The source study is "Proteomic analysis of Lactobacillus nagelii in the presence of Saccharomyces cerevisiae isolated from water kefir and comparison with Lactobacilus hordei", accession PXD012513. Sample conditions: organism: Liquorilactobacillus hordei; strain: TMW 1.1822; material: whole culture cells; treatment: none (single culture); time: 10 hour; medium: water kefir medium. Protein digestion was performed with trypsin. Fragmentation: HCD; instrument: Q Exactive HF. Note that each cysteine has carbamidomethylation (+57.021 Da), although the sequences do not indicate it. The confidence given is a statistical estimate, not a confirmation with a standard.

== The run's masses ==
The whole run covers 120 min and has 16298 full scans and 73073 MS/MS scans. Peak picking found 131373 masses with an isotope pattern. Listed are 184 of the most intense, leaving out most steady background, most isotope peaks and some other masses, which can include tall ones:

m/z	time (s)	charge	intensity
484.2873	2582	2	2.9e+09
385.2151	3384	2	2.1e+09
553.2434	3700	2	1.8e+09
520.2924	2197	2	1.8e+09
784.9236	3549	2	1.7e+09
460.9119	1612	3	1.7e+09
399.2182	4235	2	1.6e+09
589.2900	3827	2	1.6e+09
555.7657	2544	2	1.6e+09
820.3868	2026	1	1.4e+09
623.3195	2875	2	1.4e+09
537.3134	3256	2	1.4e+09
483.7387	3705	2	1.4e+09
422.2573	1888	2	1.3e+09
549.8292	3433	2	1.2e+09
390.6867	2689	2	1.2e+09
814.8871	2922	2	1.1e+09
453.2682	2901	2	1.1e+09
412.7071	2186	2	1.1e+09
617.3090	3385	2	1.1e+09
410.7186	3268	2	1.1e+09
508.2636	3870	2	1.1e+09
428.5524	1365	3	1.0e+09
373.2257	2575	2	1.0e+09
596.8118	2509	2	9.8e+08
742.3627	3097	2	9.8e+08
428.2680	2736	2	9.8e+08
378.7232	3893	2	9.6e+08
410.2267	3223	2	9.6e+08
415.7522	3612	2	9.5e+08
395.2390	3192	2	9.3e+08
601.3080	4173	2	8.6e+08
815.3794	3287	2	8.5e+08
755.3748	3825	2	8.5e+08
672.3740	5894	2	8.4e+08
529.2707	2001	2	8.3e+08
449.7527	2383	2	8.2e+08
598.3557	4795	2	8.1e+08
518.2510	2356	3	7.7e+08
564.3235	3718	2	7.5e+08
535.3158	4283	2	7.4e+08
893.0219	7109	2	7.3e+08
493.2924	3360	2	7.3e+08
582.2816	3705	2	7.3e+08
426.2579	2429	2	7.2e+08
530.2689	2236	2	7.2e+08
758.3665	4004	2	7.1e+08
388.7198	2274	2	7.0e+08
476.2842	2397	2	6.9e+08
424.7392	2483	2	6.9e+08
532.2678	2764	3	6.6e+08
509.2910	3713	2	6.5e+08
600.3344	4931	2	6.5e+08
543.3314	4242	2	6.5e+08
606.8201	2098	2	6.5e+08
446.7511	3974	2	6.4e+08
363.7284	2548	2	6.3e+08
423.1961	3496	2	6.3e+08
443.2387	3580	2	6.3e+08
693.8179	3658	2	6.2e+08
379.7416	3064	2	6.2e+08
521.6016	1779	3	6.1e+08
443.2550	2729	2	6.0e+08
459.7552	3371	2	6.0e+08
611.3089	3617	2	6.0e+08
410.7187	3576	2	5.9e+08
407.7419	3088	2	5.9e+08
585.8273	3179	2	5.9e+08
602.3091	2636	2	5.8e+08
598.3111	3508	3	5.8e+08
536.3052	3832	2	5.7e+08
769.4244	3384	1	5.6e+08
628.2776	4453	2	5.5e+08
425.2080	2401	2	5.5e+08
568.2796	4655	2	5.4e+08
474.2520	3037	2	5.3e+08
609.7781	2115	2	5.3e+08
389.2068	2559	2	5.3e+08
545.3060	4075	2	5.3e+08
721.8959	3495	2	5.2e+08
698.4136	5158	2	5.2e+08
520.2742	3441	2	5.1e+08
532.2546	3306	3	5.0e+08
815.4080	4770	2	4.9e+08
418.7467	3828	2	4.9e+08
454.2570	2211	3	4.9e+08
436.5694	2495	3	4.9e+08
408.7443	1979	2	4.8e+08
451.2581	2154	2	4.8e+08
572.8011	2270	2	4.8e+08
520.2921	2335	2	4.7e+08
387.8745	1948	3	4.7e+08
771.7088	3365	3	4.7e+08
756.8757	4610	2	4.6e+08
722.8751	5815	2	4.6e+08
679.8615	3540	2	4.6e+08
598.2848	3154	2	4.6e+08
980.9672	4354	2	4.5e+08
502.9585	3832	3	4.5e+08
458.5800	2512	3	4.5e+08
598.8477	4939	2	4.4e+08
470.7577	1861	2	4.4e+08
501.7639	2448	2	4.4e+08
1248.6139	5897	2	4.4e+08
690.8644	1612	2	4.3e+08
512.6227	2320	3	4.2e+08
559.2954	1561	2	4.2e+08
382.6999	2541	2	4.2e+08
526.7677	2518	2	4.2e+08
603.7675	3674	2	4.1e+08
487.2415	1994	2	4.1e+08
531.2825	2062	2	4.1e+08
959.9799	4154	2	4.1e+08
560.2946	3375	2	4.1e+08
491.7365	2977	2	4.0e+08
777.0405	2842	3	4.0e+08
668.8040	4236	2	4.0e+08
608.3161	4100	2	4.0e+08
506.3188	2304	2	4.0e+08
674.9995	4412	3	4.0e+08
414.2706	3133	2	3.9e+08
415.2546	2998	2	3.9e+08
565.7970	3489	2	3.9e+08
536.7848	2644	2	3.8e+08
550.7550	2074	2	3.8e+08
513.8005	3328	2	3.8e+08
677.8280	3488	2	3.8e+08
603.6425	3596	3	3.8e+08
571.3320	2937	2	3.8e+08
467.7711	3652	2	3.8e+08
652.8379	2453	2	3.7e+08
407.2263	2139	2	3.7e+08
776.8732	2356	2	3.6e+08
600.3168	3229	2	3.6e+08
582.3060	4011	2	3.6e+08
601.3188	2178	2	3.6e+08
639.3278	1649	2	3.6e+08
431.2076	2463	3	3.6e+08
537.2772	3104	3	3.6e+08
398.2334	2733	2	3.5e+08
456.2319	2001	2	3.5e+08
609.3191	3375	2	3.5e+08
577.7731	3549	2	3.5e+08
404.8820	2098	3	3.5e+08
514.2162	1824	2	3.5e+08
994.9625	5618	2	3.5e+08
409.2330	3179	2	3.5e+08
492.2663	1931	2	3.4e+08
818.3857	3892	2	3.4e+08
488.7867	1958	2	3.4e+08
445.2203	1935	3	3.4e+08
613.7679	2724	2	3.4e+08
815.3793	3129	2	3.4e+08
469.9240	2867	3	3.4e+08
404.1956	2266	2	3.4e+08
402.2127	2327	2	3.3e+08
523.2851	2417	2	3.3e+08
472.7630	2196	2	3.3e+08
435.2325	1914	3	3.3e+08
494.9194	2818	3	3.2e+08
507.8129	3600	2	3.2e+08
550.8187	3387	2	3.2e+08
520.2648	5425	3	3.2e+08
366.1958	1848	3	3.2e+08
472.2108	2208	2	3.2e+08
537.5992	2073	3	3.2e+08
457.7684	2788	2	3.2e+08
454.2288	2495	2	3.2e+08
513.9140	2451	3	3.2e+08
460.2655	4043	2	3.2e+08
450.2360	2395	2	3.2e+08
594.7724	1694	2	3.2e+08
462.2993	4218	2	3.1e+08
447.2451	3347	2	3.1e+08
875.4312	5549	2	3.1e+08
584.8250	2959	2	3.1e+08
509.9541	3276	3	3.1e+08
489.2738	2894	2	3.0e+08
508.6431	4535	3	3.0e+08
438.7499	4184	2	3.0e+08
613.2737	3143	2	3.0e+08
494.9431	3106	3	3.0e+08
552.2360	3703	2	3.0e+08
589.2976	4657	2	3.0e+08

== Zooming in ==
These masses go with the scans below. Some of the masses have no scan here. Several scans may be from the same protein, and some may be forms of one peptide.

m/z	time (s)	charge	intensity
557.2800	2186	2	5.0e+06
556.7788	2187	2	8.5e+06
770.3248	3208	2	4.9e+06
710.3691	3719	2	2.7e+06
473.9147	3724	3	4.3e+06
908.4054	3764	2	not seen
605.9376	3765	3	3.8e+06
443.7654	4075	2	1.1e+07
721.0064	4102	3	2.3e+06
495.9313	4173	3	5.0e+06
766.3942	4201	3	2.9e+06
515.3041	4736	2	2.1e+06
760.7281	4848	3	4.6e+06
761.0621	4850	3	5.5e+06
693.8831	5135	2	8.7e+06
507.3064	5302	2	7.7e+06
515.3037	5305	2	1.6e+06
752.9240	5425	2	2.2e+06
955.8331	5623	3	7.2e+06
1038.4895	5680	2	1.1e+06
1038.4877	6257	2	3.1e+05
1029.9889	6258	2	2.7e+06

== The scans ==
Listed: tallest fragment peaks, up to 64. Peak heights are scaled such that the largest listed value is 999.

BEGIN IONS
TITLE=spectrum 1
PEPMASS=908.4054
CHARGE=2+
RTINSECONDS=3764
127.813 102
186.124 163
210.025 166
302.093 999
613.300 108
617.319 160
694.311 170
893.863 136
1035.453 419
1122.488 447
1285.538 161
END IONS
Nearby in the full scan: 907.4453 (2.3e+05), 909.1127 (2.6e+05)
Assignments: y8 1035.45 | y9 1122.49 | y10 1285.54 | b5 694.31
Proposed sequence: TWDKYSPYPEEMNR (60%); else something else (40%)
From: UDP-N-acetylglucosamine 2-epimerase (non-hydrolyzing) (BSQ49_02200, A0A3Q8CLA5, Liquorilactobacillus hordei), if the peptide is right

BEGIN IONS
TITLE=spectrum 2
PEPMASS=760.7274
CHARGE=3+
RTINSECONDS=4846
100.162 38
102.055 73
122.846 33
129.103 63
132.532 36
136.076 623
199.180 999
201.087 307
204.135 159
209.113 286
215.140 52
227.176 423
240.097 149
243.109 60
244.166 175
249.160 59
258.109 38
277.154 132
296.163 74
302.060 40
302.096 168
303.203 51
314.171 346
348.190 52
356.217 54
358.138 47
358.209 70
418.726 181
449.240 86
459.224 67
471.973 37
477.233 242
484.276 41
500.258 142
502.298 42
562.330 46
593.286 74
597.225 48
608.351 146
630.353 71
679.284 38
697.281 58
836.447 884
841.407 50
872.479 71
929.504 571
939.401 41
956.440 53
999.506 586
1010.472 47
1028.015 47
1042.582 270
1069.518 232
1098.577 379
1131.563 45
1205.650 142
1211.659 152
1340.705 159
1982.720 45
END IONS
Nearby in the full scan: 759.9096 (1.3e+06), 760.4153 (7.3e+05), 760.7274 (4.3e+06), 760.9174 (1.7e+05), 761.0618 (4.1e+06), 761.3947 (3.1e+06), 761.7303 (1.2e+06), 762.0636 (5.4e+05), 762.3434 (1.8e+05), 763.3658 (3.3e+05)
Assignments: y2 244.17 | y3 358.21 | y5 608.35 | y7 836.45 | y7 2+ 418.73 | y8 999.51 | y8 2+ 500.26 | y9 1098.58 | y10 1211.66 | y11 1340.71 | b2 227.18 | b3 356.22 | b4 484.28 | b7 841.41 | b9 1069.52 | y1-H2O 129.10 | y5-NH3 2+ 296.16 | a2 199.18 | EQ-H2O internal 240.10 | QN internal 243.11 | EQ internal 258.11 | NQD internal 358.14 | PMHLN internal 593.29 | Imm-E 102.06 | Imm-Y 136.08
Proposed sequence: IIEQNQDVEIVYPMHLNPK (99%)
From: UDP-N-acetylglucosamine 2-epimerase (non-hydrolyzing) (BSQ49_02200, A0A3Q8CLA5, Liquorilactobacillus hordei)

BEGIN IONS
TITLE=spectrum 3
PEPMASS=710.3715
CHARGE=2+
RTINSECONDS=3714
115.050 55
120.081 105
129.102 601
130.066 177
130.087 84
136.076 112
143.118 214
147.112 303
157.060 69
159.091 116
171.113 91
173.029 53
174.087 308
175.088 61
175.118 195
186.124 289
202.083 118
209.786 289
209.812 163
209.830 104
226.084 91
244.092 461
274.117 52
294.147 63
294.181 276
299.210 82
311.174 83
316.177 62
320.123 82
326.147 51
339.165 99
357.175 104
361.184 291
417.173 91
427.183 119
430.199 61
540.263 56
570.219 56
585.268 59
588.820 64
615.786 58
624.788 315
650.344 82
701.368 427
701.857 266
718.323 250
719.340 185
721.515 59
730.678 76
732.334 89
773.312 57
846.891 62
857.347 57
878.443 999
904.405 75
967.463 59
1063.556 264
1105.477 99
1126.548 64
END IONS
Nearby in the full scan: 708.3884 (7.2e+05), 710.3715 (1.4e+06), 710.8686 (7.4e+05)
Assignments: y1 147.11 | y2 294.18 | y5 650.34 | y7 878.44 | y9 1063.56 | y10 2+ 588.82 | b2 244.09 | b3 357.18 | b10 1126.55 | y1-H2O 129.10 | y1-NH3 130.09 | b2-H2O 226.08 | b3-H2O 339.17 | b6-H2O 2+ 311.17 | precursor-H2O 2+ 701.37 | precursor-NH3 2+ 701.86 | LG-CO internal 143.12 | LG internal 171.11 | GK internal 186.12 | PMEQV internal 585.27 | PMEQVF internal 732.33 | Imm-F 120.08
Proposed sequence: ENLGKPMEQVFK (99%)
From: UDP-N-acetylglucosamine 2-epimerase (non-hydrolyzing) (BSQ49_02200, A0A3Q8CLA5, Liquorilactobacillus hordei)

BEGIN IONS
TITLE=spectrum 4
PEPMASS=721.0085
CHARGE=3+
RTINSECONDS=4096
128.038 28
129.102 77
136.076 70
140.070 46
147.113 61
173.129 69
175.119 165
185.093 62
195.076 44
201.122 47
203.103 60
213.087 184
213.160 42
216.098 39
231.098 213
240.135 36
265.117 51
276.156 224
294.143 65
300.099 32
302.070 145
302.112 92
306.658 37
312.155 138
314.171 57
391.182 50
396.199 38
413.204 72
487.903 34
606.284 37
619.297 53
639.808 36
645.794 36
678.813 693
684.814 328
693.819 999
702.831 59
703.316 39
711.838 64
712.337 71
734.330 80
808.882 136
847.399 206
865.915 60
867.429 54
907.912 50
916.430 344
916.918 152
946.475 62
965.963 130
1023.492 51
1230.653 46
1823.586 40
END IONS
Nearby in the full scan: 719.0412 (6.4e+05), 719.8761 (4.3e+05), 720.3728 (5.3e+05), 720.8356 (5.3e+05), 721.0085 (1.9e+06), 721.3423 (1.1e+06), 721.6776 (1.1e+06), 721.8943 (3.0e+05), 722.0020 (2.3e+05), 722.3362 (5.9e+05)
Assignments: y1 147.11 | y2 276.16 | y3 391.18 | y5 619.30 | y6 734.33 | y7 847.40 | y8 946.48 | y13 2+ 808.88 | y14 2+ 865.92 | y15 2+ 916.43 | y16 2+ 965.96 | b2 231.10 | y1-H2O 129.10 | y15-NH3 2+ 907.91 | b2-H2O 213.09 | b3-H2O 312.16 | b4-H2O 413.20 | a2 203.10 | Imm-Y 136.08
Proposed sequence: ETVTNNYQHQVLDDIDEK (99%)
From: UDP-N-acetylglucosamine 2-epimerase (non-hydrolyzing) (BSQ49_02200, A0A3Q8CLA5, Liquorilactobacillus hordei)

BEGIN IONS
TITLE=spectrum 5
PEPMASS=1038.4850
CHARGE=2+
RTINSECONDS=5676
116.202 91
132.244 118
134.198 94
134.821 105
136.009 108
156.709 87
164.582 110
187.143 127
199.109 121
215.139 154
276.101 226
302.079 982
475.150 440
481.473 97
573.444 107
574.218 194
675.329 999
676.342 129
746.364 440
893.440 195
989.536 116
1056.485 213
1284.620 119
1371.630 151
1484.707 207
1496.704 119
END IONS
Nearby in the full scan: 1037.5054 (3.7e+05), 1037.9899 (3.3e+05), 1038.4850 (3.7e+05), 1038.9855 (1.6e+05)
Assignments: y6 675.33 | y7 746.36 | y8 893.44 | y9 1056.49 | y11 1284.62 | y12 1371.63 | y13 1484.71 | b2 276.10 | b4-NH3 475.15 | b5-NH3 574.22 | PT internal 199.11
Proposed sequence: QM(ox)TDVLSDLYFAPTDQSK via the M+1 peak (90%)
From: UDP-N-acetylglucosamine 2-epimerase (non-hydrolyzing) (BSQ49_02200, A0A3Q8CLA5, Liquorilactobacillus hordei)

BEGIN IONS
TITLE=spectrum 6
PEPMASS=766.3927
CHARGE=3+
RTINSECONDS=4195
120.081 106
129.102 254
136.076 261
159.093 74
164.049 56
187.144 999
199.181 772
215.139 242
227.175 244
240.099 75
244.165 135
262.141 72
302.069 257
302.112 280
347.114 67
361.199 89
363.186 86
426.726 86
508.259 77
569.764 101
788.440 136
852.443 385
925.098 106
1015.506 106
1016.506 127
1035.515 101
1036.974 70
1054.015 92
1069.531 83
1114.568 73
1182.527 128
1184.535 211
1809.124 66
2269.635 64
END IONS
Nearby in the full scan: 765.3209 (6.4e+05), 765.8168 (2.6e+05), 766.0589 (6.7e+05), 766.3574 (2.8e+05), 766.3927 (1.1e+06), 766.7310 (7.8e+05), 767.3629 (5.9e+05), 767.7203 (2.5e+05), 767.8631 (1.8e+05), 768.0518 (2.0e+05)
Assignments: y2 244.17 | y7 852.44 | y7 2+ 426.73 | y8 1015.51 | y8 2+ 508.26 | y9 1114.57 | y17 2+ 1035.52 | b2 227.18 | b9 1069.53 | y1-H2O 129.10 | y7-CH4SO 788.44 | a2 199.18 | Imm-Y 136.08 | y8 M+1 1016.51
Proposed sequence: IIEQNQDVEIVYPM(ox)HLNPK via the M+1 peak (90%)
From: UDP-N-acetylglucosamine 2-epimerase (non-hydrolyzing) (BSQ49_02200, A0A3Q8CLA5, Liquorilactobacillus hordei)

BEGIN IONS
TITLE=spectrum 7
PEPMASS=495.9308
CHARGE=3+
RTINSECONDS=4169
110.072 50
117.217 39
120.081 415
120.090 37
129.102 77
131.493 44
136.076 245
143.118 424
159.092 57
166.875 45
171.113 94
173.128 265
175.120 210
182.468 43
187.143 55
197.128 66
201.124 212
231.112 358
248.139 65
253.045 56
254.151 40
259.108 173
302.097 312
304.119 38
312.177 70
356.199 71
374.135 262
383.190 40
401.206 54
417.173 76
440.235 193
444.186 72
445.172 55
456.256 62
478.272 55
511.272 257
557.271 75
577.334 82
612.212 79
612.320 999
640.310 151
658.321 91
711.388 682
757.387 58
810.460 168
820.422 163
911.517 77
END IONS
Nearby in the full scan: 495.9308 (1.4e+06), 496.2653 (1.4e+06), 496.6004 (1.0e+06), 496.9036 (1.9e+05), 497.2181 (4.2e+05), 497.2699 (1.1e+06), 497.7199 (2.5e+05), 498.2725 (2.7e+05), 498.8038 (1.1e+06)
Assignments: y1 175.12 | y2 312.18 | y3 440.24 | y4 511.27 | y5 612.32 | y6 711.39 | y6 2+ 356.20 | y7 810.46 | y8 2+ 456.26 | b2-NH3 259.11 | b3-NH3 374.14 | b4-H2O 444.19 | b4-NH3 445.17 | b5-H2O 557.27 | b6-H2O 658.32 | b7-H2O 757.39 | a2 248.14 | TV-CO internal 173.13 | TV internal 201.12 | Imm-H 110.07 | Imm-F 120.08
Proposed sequence: QFDAITVVTAQHR (99%)
From: UDP-N-acetylglucosamine 2-epimerase (non-hydrolyzing) (BSQ49_02200, A0A3Q8CLA5, Liquorilactobacillus hordei)

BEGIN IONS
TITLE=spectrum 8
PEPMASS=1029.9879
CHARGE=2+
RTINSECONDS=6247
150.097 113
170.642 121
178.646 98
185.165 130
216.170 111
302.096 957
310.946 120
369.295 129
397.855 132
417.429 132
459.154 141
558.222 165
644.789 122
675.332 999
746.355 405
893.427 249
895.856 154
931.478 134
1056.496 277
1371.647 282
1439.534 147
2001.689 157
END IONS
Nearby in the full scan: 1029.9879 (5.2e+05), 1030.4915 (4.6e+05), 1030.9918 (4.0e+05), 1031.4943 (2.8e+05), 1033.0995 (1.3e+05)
Assignments: y6 675.33 | y7 746.36 | y8 893.43 | y9 1056.50 | y12 1371.65 | b4-NH3 459.15 | b5-NH3 558.22
Proposed sequence: QMTDVLSDLYFAPTDQSK (90%)
From: UDP-N-acetylglucosamine 2-epimerase (non-hydrolyzing) (BSQ49_02200, A0A3Q8CLA5, Liquorilactobacillus hordei)

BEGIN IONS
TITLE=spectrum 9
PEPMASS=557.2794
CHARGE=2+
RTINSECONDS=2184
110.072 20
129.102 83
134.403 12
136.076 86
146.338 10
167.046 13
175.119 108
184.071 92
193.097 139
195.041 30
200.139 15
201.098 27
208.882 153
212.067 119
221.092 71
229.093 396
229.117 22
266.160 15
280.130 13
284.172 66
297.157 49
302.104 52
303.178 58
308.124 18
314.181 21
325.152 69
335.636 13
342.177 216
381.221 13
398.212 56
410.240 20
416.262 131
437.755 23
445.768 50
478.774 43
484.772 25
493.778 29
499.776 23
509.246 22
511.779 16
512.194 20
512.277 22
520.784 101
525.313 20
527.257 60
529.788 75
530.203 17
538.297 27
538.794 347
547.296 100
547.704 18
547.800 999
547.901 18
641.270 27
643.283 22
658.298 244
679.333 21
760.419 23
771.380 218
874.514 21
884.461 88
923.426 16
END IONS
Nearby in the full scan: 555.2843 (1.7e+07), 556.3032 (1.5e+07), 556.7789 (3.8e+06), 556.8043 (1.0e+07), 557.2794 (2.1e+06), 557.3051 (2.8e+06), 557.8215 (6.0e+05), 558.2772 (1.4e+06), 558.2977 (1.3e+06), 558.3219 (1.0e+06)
Assignments: y2 284.17 | y3 398.21 | y4 527.26 | y5 658.30 | y6 771.38 | y7 884.46 | b2 229.09 | b3 342.18 | y1-H2O 129.10 | y2-H2O 266.16 | y4-H2O 509.25 | y5-NH3 641.27 | b2-NH3 212.07 | b3-NH3 325.15 | a2 201.10 | a3 314.18 | MENH internal 512.19 | Imm-H 110.07
Proposed sequence: NNLLMENHK via the M+1 peak (99%)
From: UDP-N-acetylglucosamine 2-epimerase (non-hydrolyzing) (BSQ49_02200, A0A3Q8CLA5, Liquorilactobacillus hordei)

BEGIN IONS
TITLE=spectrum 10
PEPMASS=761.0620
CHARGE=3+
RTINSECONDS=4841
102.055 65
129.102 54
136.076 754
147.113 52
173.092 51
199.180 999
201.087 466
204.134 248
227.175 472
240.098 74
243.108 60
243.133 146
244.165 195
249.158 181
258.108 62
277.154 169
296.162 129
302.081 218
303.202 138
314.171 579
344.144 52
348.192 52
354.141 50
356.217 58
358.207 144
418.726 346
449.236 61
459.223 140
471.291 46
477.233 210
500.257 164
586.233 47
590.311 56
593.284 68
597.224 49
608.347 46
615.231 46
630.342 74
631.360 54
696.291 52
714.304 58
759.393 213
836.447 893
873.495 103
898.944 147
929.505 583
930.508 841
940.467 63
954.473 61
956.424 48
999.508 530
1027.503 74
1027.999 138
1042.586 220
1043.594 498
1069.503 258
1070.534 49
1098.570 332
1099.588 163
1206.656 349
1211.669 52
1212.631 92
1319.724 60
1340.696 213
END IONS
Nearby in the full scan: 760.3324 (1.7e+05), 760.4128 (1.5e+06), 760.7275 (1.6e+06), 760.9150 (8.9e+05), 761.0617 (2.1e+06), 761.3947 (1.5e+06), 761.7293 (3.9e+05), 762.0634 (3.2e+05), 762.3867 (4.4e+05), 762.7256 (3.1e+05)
Assignments: y1 147.11 | y2 244.17 | y3 358.21 | y4 471.29 | y5 608.35 | y7 836.45 | y7 2+ 418.73 | y8 999.51 | y8 2+ 500.26 | y9 1098.57 | y10 1211.67 | y11 1340.70 | y15 2+ 898.94 | y17 2+ 1027.50 | b2 227.18 | b3 356.22 | b8 940.47 | b9 1069.50 | y1-H2O 129.10 | y5-NH3 2+ 296.16 | y16-NH3 2+ 954.47 | a2 199.18 | EQ-H2O internal 240.10 | QN internal 243.11 | IE internal 243.13 | EQ internal 258.11 | DVE internal 344.14 | PMHLN internal 593.28 | Imm-E 102.06 | Imm-Y 136.08 | y17 2+ M+1 1028.00
Proposed sequence: IIEQNQDVEIVYPMHLNPK via the M+1 peak (99%)
From: UDP-N-acetylglucosamine 2-epimerase (non-hydrolyzing) (BSQ49_02200, A0A3Q8CLA5, Liquorilactobacillus hordei)

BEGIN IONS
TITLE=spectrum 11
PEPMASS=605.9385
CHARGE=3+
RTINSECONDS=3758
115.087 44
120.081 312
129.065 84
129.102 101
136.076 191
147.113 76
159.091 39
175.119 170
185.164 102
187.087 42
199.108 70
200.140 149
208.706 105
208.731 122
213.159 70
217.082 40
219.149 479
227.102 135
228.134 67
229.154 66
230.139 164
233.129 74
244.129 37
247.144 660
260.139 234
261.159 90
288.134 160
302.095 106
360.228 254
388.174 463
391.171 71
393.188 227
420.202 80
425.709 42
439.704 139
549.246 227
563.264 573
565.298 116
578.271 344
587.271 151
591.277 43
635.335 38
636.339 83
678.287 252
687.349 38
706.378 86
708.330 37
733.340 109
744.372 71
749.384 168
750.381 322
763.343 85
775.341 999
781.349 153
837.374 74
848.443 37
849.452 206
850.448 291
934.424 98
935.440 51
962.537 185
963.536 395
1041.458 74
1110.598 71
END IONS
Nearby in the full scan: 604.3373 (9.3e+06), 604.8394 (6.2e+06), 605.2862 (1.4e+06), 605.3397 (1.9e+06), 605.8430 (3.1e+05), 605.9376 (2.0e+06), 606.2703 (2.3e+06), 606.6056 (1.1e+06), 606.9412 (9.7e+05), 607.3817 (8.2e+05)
Assignments: y1 175.12 | y3 420.20 | y4 549.25 | y5 678.29 | y6 775.34 | y6 2+ 388.17 | b2 288.13 | b6 781.35 | b7 2+ 439.70 | b8 1041.46 | b6-H2O 763.34 | a2 260.14 | Imm-Y 136.08 | Imm-W 159.09
Proposed sequence: TWDKYSPYPEEMNR (99%)
From: UDP-N-acetylglucosamine 2-epimerase (non-hydrolyzing) (BSQ49_02200, A0A3Q8CLA5, Liquorilactobacillus hordei)

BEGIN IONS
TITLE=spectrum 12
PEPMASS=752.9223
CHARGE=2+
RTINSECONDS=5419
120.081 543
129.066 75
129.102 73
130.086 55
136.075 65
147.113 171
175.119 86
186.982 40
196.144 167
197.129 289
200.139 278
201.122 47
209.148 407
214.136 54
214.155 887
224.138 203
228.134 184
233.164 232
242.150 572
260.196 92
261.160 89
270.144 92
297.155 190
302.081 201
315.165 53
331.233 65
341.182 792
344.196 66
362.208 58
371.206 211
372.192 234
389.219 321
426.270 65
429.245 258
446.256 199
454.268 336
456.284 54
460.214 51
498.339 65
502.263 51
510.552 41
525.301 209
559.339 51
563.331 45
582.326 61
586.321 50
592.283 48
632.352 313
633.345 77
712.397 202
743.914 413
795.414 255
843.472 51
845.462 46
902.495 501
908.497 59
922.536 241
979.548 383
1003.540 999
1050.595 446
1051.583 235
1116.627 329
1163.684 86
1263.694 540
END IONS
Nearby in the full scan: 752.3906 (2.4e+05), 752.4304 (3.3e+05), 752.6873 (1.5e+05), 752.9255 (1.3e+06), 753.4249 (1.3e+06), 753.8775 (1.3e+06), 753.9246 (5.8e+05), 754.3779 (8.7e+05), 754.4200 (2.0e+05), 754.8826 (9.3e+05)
Assignments: y1 147.11 | y2 260.20 | y3 331.23 | y4 446.26 | y5 559.34 | y8 845.46 | y9 902.50 | y10 1003.54 | y11 1116.63 | y12 1263.69 | y12 2+ 632.35 | b2 242.15 | b3 389.22 | y1-H2O 129.10 | y1-NH3 130.09 | b2-H2O 224.14 | b3-H2O 371.21 | b3-NH3 372.19 | b5-NH3 586.32 | a2 214.16 | precursor-H2O 2+ 743.91 | IF-CO internal 233.16 | IF internal 261.16 | FIT-H2O internal 344.20 | FIT internal 362.21 | Imm-F 120.08
Proposed sequence: QIFITGNTAIDALK (99%)
From: UDP-N-acetylglucosamine 2-epimerase (non-hydrolyzing) (BSQ49_02200, A0A3Q8CLA5, Liquorilactobacillus hordei)

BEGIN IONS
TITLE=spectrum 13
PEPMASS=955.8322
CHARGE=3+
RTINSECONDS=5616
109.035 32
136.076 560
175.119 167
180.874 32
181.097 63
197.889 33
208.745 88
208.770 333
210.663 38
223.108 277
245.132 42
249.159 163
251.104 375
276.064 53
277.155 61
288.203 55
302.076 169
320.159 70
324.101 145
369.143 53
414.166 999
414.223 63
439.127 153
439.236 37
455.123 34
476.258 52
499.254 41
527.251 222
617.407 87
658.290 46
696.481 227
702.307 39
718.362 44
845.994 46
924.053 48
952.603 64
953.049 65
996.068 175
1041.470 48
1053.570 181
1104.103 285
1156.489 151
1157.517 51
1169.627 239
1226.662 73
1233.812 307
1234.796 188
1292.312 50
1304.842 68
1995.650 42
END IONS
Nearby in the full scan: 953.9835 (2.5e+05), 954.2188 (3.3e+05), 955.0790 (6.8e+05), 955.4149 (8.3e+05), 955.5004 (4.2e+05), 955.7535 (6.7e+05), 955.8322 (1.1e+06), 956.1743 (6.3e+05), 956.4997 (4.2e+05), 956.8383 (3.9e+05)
Assignments: y1 175.12 | y2 288.20 | y6 696.48 | y11 1233.81 | y11 2+ 617.41 | y12 1304.84 | y15 2+ 845.99 | y19 2+ 996.07 | y20 2+ 1053.57 | y21 2+ 1104.10 | y22 2+ 1169.63 | b2 251.10 | b3 414.17 | b4 527.25 | b5 658.29 | b11-H2O 1156.49 | a2 223.11 | a4 499.25 | IM internal 245.13 | YI-CO internal 249.16 | YI internal 277.16 | Imm-Y 136.08
Proposed sequence: SYYIMTDSGGVQEEAPALQKPVLVLR via the M+1 peak (99%)
From: UDP-N-acetylglucosamine 2-epimerase (non-hydrolyzing) (BSQ49_02200, A0A3Q8CLA5, Liquorilactobacillus hordei)

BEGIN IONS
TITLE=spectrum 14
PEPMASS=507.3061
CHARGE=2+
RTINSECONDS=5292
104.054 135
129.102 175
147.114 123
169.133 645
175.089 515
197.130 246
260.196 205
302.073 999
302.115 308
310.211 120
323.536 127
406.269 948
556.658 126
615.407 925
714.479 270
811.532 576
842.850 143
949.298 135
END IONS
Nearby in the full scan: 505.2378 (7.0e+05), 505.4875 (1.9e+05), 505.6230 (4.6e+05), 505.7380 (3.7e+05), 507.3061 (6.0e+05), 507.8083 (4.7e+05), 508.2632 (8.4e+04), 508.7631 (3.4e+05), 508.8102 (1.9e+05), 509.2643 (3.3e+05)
Assignments: y1 147.11 | y2 260.20 | y5 615.41 | y6 714.48 | y7 811.53 | y7 2+ 406.27 | y1-H2O 129.10 | a2 175.09 | PV-CO internal 169.13 | PV internal 197.13 | PVI internal 310.21 | Imm-M 104.05
Proposed sequence: MAPVILELK (99%)
From: UDP-N-acetylglucosamine 2-epimerase (non-hydrolyzing) (BSQ49_02200, A0A3Q8CLA5, Liquorilactobacillus hordei)

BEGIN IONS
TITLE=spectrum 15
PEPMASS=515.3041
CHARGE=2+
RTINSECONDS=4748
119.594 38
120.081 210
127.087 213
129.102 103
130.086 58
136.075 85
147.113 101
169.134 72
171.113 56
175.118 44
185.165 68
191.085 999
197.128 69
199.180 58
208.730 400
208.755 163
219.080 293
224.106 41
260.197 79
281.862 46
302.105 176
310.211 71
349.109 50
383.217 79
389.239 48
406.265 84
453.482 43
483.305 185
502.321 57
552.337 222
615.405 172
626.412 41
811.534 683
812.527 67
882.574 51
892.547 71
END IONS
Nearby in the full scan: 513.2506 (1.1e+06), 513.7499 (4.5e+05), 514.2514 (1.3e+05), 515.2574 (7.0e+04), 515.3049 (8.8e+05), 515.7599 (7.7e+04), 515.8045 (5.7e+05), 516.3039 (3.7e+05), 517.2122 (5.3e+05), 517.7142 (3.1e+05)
Relative to scan 14, this peptide measures about 16.00 Da heavier. Shared peaks include scan 14's y1, y2, y5, y7 and y7 2+.
Assignments: y1 147.11 | y2 260.20 | y3 389.24 | y4 502.32 | y5 615.41 | y7 811.53 | y7 2+ 406.27 | y8 882.57 | b2 219.08 | y1-H2O 129.10 | y1-NH3 130.09 | a2 191.09 | precursor-CH4SO 2+ 483.31 | PV-CO internal 169.13 | PV internal 197.13 | PVI internal 310.21 | PVILE internal 552.34
Proposed sequence: M(ox)APVILELK (99%)
From: UDP-N-acetylglucosamine 2-epimerase (non-hydrolyzing) (BSQ49_02200, A0A3Q8CLA5, Liquorilactobacillus hordei)

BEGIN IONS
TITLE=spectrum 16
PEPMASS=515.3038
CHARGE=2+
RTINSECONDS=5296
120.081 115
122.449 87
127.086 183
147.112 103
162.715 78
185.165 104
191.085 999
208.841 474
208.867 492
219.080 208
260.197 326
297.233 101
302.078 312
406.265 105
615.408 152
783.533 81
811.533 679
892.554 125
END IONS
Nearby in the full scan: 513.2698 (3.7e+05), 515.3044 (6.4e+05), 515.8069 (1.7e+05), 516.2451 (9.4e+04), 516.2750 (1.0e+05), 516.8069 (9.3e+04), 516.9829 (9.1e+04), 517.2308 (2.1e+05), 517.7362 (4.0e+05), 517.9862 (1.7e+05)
Same precursor as scan 15, but 9 min later. Recurring here: scan 15's b2, y1, y2, y5, y7 and y7 2+.
Assignments: y1 147.11 | y2 260.20 | y5 615.41 | y7 811.53 | y7 2+ 406.27 | b2 219.08 | a2 191.09
Proposed sequence: M(ox)APVILELK (99%)
From: UDP-N-acetylglucosamine 2-epimerase (non-hydrolyzing) (BSQ49_02200, A0A3Q8CLA5, Liquorilactobacillus hordei)

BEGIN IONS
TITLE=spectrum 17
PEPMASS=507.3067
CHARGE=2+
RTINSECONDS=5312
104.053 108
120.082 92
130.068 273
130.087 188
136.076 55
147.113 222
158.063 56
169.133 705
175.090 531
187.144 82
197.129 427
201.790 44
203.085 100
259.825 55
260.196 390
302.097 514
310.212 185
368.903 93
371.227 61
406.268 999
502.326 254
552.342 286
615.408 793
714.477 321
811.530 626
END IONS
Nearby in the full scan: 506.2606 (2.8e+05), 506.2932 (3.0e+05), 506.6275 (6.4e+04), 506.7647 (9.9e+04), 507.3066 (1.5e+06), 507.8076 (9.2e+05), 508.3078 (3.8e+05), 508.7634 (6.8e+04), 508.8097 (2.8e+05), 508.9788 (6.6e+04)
Same precursor as scan 14 and at about the same time. Shared peaks include scan 14's y1, y2, y5, y6, y7 and y7 2+.
Assignments: y1 147.11 | y2 260.20 | y4 502.33 | y5 615.41 | y6 714.48 | y7 811.53 | y7 2+ 406.27 | b2 203.09 | y1-NH3 130.09 | y3-H2O 371.23 | a2 175.09 | PV-CO internal 169.13 | PV internal 197.13 | PVI internal 310.21 | PVILE internal 552.34 | Imm-M 104.05
Proposed sequence: MAPVILELK (99%)
From: UDP-N-acetylglucosamine 2-epimerase (non-hydrolyzing) (BSQ49_02200, A0A3Q8CLA5, Liquorilactobacillus hordei)

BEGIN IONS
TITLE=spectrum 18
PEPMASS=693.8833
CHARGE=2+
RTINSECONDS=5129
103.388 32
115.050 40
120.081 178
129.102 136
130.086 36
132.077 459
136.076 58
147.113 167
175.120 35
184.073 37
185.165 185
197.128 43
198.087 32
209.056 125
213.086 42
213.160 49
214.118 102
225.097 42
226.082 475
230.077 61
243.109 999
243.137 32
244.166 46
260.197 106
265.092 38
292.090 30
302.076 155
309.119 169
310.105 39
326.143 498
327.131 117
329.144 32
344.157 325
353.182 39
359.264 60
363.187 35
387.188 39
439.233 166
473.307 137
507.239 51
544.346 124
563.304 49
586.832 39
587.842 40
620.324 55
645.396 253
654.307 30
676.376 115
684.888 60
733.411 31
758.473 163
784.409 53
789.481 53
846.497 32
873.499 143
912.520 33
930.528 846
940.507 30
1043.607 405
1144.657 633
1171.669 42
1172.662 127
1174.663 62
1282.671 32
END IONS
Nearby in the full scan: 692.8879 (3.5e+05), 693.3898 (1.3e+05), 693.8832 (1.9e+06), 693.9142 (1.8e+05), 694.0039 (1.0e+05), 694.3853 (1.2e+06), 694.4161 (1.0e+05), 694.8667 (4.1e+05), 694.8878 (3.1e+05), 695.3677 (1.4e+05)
Assignments: y1 147.11 | y2 260.20 | y3 359.26 | y4 473.31 | y5 544.35 | y6 645.40 | y7 758.47 | y8 873.50 | y9 930.53 | y10 1043.61 | y11 1144.66 | b2 243.11 | b3 344.16 | y1-H2O 129.10 | y1-NH3 130.09 | y9-H2O 912.52 | b2-H2O 225.10 | b2-NH3 226.08 | b3-H2O 326.14 | b3-NH3 327.13 | b4-H2O 439.23 | precursor-H2O 2+ 684.89 | VL-CO internal 185.17 | VL internal 213.16 | NV internal 214.12 | TLGD internal 387.19
Proposed sequence: NQTLGDITANVLK (99%)
From: UDP-N-acetylglucosamine 2-epimerase (non-hydrolyzing) (BSQ49_02200, A0A3Q8CLA5, Liquorilactobacillus hordei)

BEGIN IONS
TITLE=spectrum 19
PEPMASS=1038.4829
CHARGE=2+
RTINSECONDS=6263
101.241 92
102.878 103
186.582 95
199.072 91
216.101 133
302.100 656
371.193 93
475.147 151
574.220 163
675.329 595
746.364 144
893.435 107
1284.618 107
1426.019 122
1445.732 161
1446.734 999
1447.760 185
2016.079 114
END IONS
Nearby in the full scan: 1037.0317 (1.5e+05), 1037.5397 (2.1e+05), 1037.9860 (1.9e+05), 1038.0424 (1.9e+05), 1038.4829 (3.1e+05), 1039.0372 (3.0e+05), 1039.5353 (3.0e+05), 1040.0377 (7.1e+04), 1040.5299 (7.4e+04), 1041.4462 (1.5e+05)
Assignments: y6 675.33 | y7 746.36 | y8 893.44 | y11 1284.62 | b4-NH3 475.15 | b5-NH3 574.22
Proposed sequence: QM(ox)TDVLSDLYFAPTDQSK via the M+1 peak (55%); else something else (45%)
From: UDP-N-acetylglucosamine 2-epimerase (non-hydrolyzing) (BSQ49_02200, A0A3Q8CLA5, Liquorilactobacillus hordei), if the peptide is right

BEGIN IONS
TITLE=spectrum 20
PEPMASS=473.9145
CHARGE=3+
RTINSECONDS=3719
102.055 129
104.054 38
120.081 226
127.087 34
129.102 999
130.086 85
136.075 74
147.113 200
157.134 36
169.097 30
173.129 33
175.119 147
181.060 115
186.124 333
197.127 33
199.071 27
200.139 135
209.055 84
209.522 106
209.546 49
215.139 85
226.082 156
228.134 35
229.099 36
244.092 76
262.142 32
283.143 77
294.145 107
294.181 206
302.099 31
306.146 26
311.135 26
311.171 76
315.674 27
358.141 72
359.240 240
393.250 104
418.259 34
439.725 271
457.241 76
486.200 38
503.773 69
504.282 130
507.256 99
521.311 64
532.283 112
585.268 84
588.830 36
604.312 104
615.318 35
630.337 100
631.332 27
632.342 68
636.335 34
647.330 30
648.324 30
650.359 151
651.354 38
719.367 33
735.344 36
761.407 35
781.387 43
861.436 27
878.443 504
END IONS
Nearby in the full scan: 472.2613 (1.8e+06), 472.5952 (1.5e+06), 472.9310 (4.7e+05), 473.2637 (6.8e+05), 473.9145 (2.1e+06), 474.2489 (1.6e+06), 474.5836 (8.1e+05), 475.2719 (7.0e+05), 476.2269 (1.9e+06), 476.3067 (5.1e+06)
The same neutral mass as scan 3, in a different charge state and at about the same time. Recurring here: that scan's b2, y1, y2, y7 and y10 2+.
Assignments: y1 147.11 | y2 294.18 | y3 393.25 | y3 2+ 197.13 | y4 521.31 | y6 781.39 | y7 878.44 | y7 2+ 439.73 | y8 2+ 503.77 | y9 2+ 532.28 | y10 2+ 588.83 | b2 244.09 | y1-H2O 129.10 | y1-NH3 130.09 | y4-NH3 504.28 | y5-H2O 632.34 | b2-H2O 226.08 | b6-H2O 2+ 311.17 | a1 102.06 | GK internal 186.12 | NL-CO internal 200.14 | NL internal 228.13 | PM internal 229.10 | PME internal 358.14 | PMEQ internal 486.20 | PMEQV internal 585.27 | Imm-M 104.05 | Imm-F 120.08
Proposed sequence: ENLGKPMEQVFK (99%)
From: UDP-N-acetylglucosamine 2-epimerase (non-hydrolyzing) (BSQ49_02200, A0A3Q8CLA5, Liquorilactobacillus hordei)

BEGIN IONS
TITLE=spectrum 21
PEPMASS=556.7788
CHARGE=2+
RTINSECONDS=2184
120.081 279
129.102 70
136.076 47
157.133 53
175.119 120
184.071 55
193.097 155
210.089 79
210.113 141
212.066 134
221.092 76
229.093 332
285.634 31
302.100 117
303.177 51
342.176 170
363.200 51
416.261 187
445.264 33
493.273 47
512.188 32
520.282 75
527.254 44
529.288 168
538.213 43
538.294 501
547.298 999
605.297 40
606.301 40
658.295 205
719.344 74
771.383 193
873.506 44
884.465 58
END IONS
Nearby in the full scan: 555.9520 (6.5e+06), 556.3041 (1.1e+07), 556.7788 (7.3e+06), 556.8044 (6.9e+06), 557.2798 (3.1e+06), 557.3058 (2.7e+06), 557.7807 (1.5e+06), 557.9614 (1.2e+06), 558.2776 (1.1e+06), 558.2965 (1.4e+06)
Assignments: y4 527.25 | y5 658.30 | y6 771.38 | y7 884.47 | b2 229.09 | b3 342.18 | y1-H2O 129.10 | b2-NH3 212.07 | MENH internal 512.19
Proposed sequence: NNLLMENHK (99%)
From: UDP-N-acetylglucosamine 2-epimerase (non-hydrolyzing) (BSQ49_02200, A0A3Q8CLA5, Liquorilactobacillus hordei)

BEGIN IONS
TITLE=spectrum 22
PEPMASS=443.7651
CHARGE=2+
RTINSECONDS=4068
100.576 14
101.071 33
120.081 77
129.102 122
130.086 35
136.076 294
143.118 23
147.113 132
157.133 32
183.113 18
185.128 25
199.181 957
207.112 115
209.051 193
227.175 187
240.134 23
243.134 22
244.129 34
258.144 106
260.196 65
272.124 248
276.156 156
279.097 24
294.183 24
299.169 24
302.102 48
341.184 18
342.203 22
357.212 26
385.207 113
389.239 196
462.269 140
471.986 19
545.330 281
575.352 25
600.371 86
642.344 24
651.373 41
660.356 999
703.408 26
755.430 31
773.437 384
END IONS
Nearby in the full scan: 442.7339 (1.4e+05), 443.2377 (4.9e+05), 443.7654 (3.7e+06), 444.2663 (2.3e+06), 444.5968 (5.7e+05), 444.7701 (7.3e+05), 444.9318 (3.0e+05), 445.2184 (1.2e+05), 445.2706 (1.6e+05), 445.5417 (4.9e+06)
Assignments: y1 147.11 | y2 276.16 | y3 389.24 | y5 545.33 | y6 660.36 | y7 773.44 | b2 227.18 | b3 342.20 | y1-H2O 129.10 | y1-NH3 130.09 | y2-H2O 258.14 | y6-H2O 642.34 | y7-H2O 755.43 | a2 199.18 | LE internal 243.13 | DGV internal 272.12 | LDGV internal 385.21
Proposed sequence: LLDGVLEK (99%)
From: UDP-N-acetylglucosamine 2-epimerase (non-hydrolyzing) (BSQ49_02200, A0A3Q8CLA5, Liquorilactobacillus hordei)

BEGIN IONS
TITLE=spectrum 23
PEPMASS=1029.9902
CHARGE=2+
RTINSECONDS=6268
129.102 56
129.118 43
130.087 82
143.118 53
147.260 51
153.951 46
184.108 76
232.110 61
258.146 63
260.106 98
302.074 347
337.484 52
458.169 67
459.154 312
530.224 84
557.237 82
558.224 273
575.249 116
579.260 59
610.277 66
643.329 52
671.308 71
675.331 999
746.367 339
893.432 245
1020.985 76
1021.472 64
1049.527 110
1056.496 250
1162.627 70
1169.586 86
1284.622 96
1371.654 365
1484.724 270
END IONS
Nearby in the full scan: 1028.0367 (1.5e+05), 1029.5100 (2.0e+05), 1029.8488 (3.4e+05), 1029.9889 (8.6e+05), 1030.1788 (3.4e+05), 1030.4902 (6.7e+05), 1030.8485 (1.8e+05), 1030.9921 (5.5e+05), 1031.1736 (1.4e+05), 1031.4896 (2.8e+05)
Same precursor as scan 8 and at about the same time. The peaks in common include that scan's y6, y7, y8, y9 and y12.
Assignments: y6 675.33 | y7 746.37 | y8 893.43 | y9 1056.50 | y10 1169.59 | y11 1284.62 | y12 1371.65 | y13 1484.72 | b2 260.11 | b5 575.25 | y1-H2O 129.10 | y1-NH3 130.09 | b4-H2O 458.17 | b4-NH3 459.15 | b5-H2O 557.24 | b5-NH3 558.22 | b6-NH3 671.31 | a2 232.11 | precursor-H2O 2+ 1020.99 | precursor-NH3 2+ 1021.47
Proposed sequence: QMTDVLSDLYFAPTDQSK (99%)
From: UDP-N-acetylglucosamine 2-epimerase (non-hydrolyzing) (BSQ49_02200, A0A3Q8CLA5, Liquorilactobacillus hordei)

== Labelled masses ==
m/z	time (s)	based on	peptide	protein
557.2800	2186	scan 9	NNLLMENHK via the M+1 peak	UDP-N-acetylglucosamine 2-epimerase (non-hydrolyzing) (A0A3Q8CLA5)
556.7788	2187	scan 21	NNLLMENHK	UDP-N-acetylglucosamine 2-epimerase (non-hydrolyzing) (A0A3Q8CLA5)
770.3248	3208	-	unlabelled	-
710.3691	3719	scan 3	ENLGKPMEQVFK	UDP-N-acetylglucosamine 2-epimerase (non-hydrolyzing) (A0A3Q8CLA5)
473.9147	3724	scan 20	ENLGKPMEQVFK	UDP-N-acetylglucosamine 2-epimerase (non-hydrolyzing) (A0A3Q8CLA5)
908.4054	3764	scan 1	TWDKYSPYPEEMNR (uncertain)	UDP-N-acetylglucosamine 2-epimerase (non-hydrolyzing) (A0A3Q8CLA5), if the peptide is right
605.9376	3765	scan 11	TWDKYSPYPEEMNR	UDP-N-acetylglucosamine 2-epimerase (non-hydrolyzing) (A0A3Q8CLA5)
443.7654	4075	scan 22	LLDGVLEK	UDP-N-acetylglucosamine 2-epimerase (non-hydrolyzing) (A0A3Q8CLA5)
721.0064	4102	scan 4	ETVTNNYQHQVLDDIDEK	UDP-N-acetylglucosamine 2-epimerase (non-hydrolyzing) (A0A3Q8CLA5)
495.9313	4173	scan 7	QFDAITVVTAQHR	UDP-N-acetylglucosamine 2-epimerase (non-hydrolyzing) (A0A3Q8CLA5)
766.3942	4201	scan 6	IIEQNQDVEIVYPM(ox)HLNPK via the M+1 peak	UDP-N-acetylglucosamine 2-epimerase (non-hydrolyzing) (A0A3Q8CLA5)
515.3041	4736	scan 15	M(ox)APVILELK	UDP-N-acetylglucosamine 2-epimerase (non-hydrolyzing) (A0A3Q8CLA5)
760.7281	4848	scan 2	IIEQNQDVEIVYPMHLNPK	UDP-N-acetylglucosamine 2-epimerase (non-hydrolyzing) (A0A3Q8CLA5)
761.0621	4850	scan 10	IIEQNQDVEIVYPMHLNPK via the M+1 peak	UDP-N-acetylglucosamine 2-epimerase (non-hydrolyzing) (A0A3Q8CLA5)
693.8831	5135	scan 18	NQTLGDITANVLK	UDP-N-acetylglucosamine 2-epimerase (non-hydrolyzing) (A0A3Q8CLA5)
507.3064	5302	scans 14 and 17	MAPVILELK	UDP-N-acetylglucosamine 2-epimerase (non-hydrolyzing) (A0A3Q8CLA5)
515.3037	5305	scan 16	M(ox)APVILELK	UDP-N-acetylglucosamine 2-epimerase (non-hydrolyzing) (A0A3Q8CLA5)
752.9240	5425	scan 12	QIFITGNTAIDALK	UDP-N-acetylglucosamine 2-epimerase (non-hydrolyzing) (A0A3Q8CLA5)
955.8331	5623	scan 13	SYYIMTDSGGVQEEAPALQKPVLVLR via the M+1 peak	UDP-N-acetylglucosamine 2-epimerase (non-hydrolyzing) (A0A3Q8CLA5)
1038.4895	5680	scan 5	QM(ox)TDVLSDLYFAPTDQSK via the M+1 peak	UDP-N-acetylglucosamine 2-epimerase (non-hydrolyzing) (A0A3Q8CLA5)
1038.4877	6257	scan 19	QM(ox)TDVLSDLYFAPTDQSK via the M+1 peak (uncertain)	UDP-N-acetylglucosamine 2-epimerase (non-hydrolyzing) (A0A3Q8CLA5), if the peptide is right
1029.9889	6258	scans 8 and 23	QMTDVLSDLYFAPTDQSK	UDP-N-acetylglucosamine 2-epimerase (non-hydrolyzing) (A0A3Q8CLA5)

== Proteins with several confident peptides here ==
- Scans 2, 3, 4, 5, 6, 7, 8, 9, 10, 11, 12, 13, 14, 15, 16, 17, 18, 20, 21, 22 and 23: 12 peptides of UDP-N-acetylglucosamine 2-epimerase (non-hydrolyzing) (BSQ49_02200, A0A3Q8CLA5, Liquorilactobacillus hordei). These scans cover residues 19-27, 32-44, 68-88, 126-166, 169-200, 212-223, 228-246 and 279-304 of its 379 residues. Scans 1 and 19 may belong here too.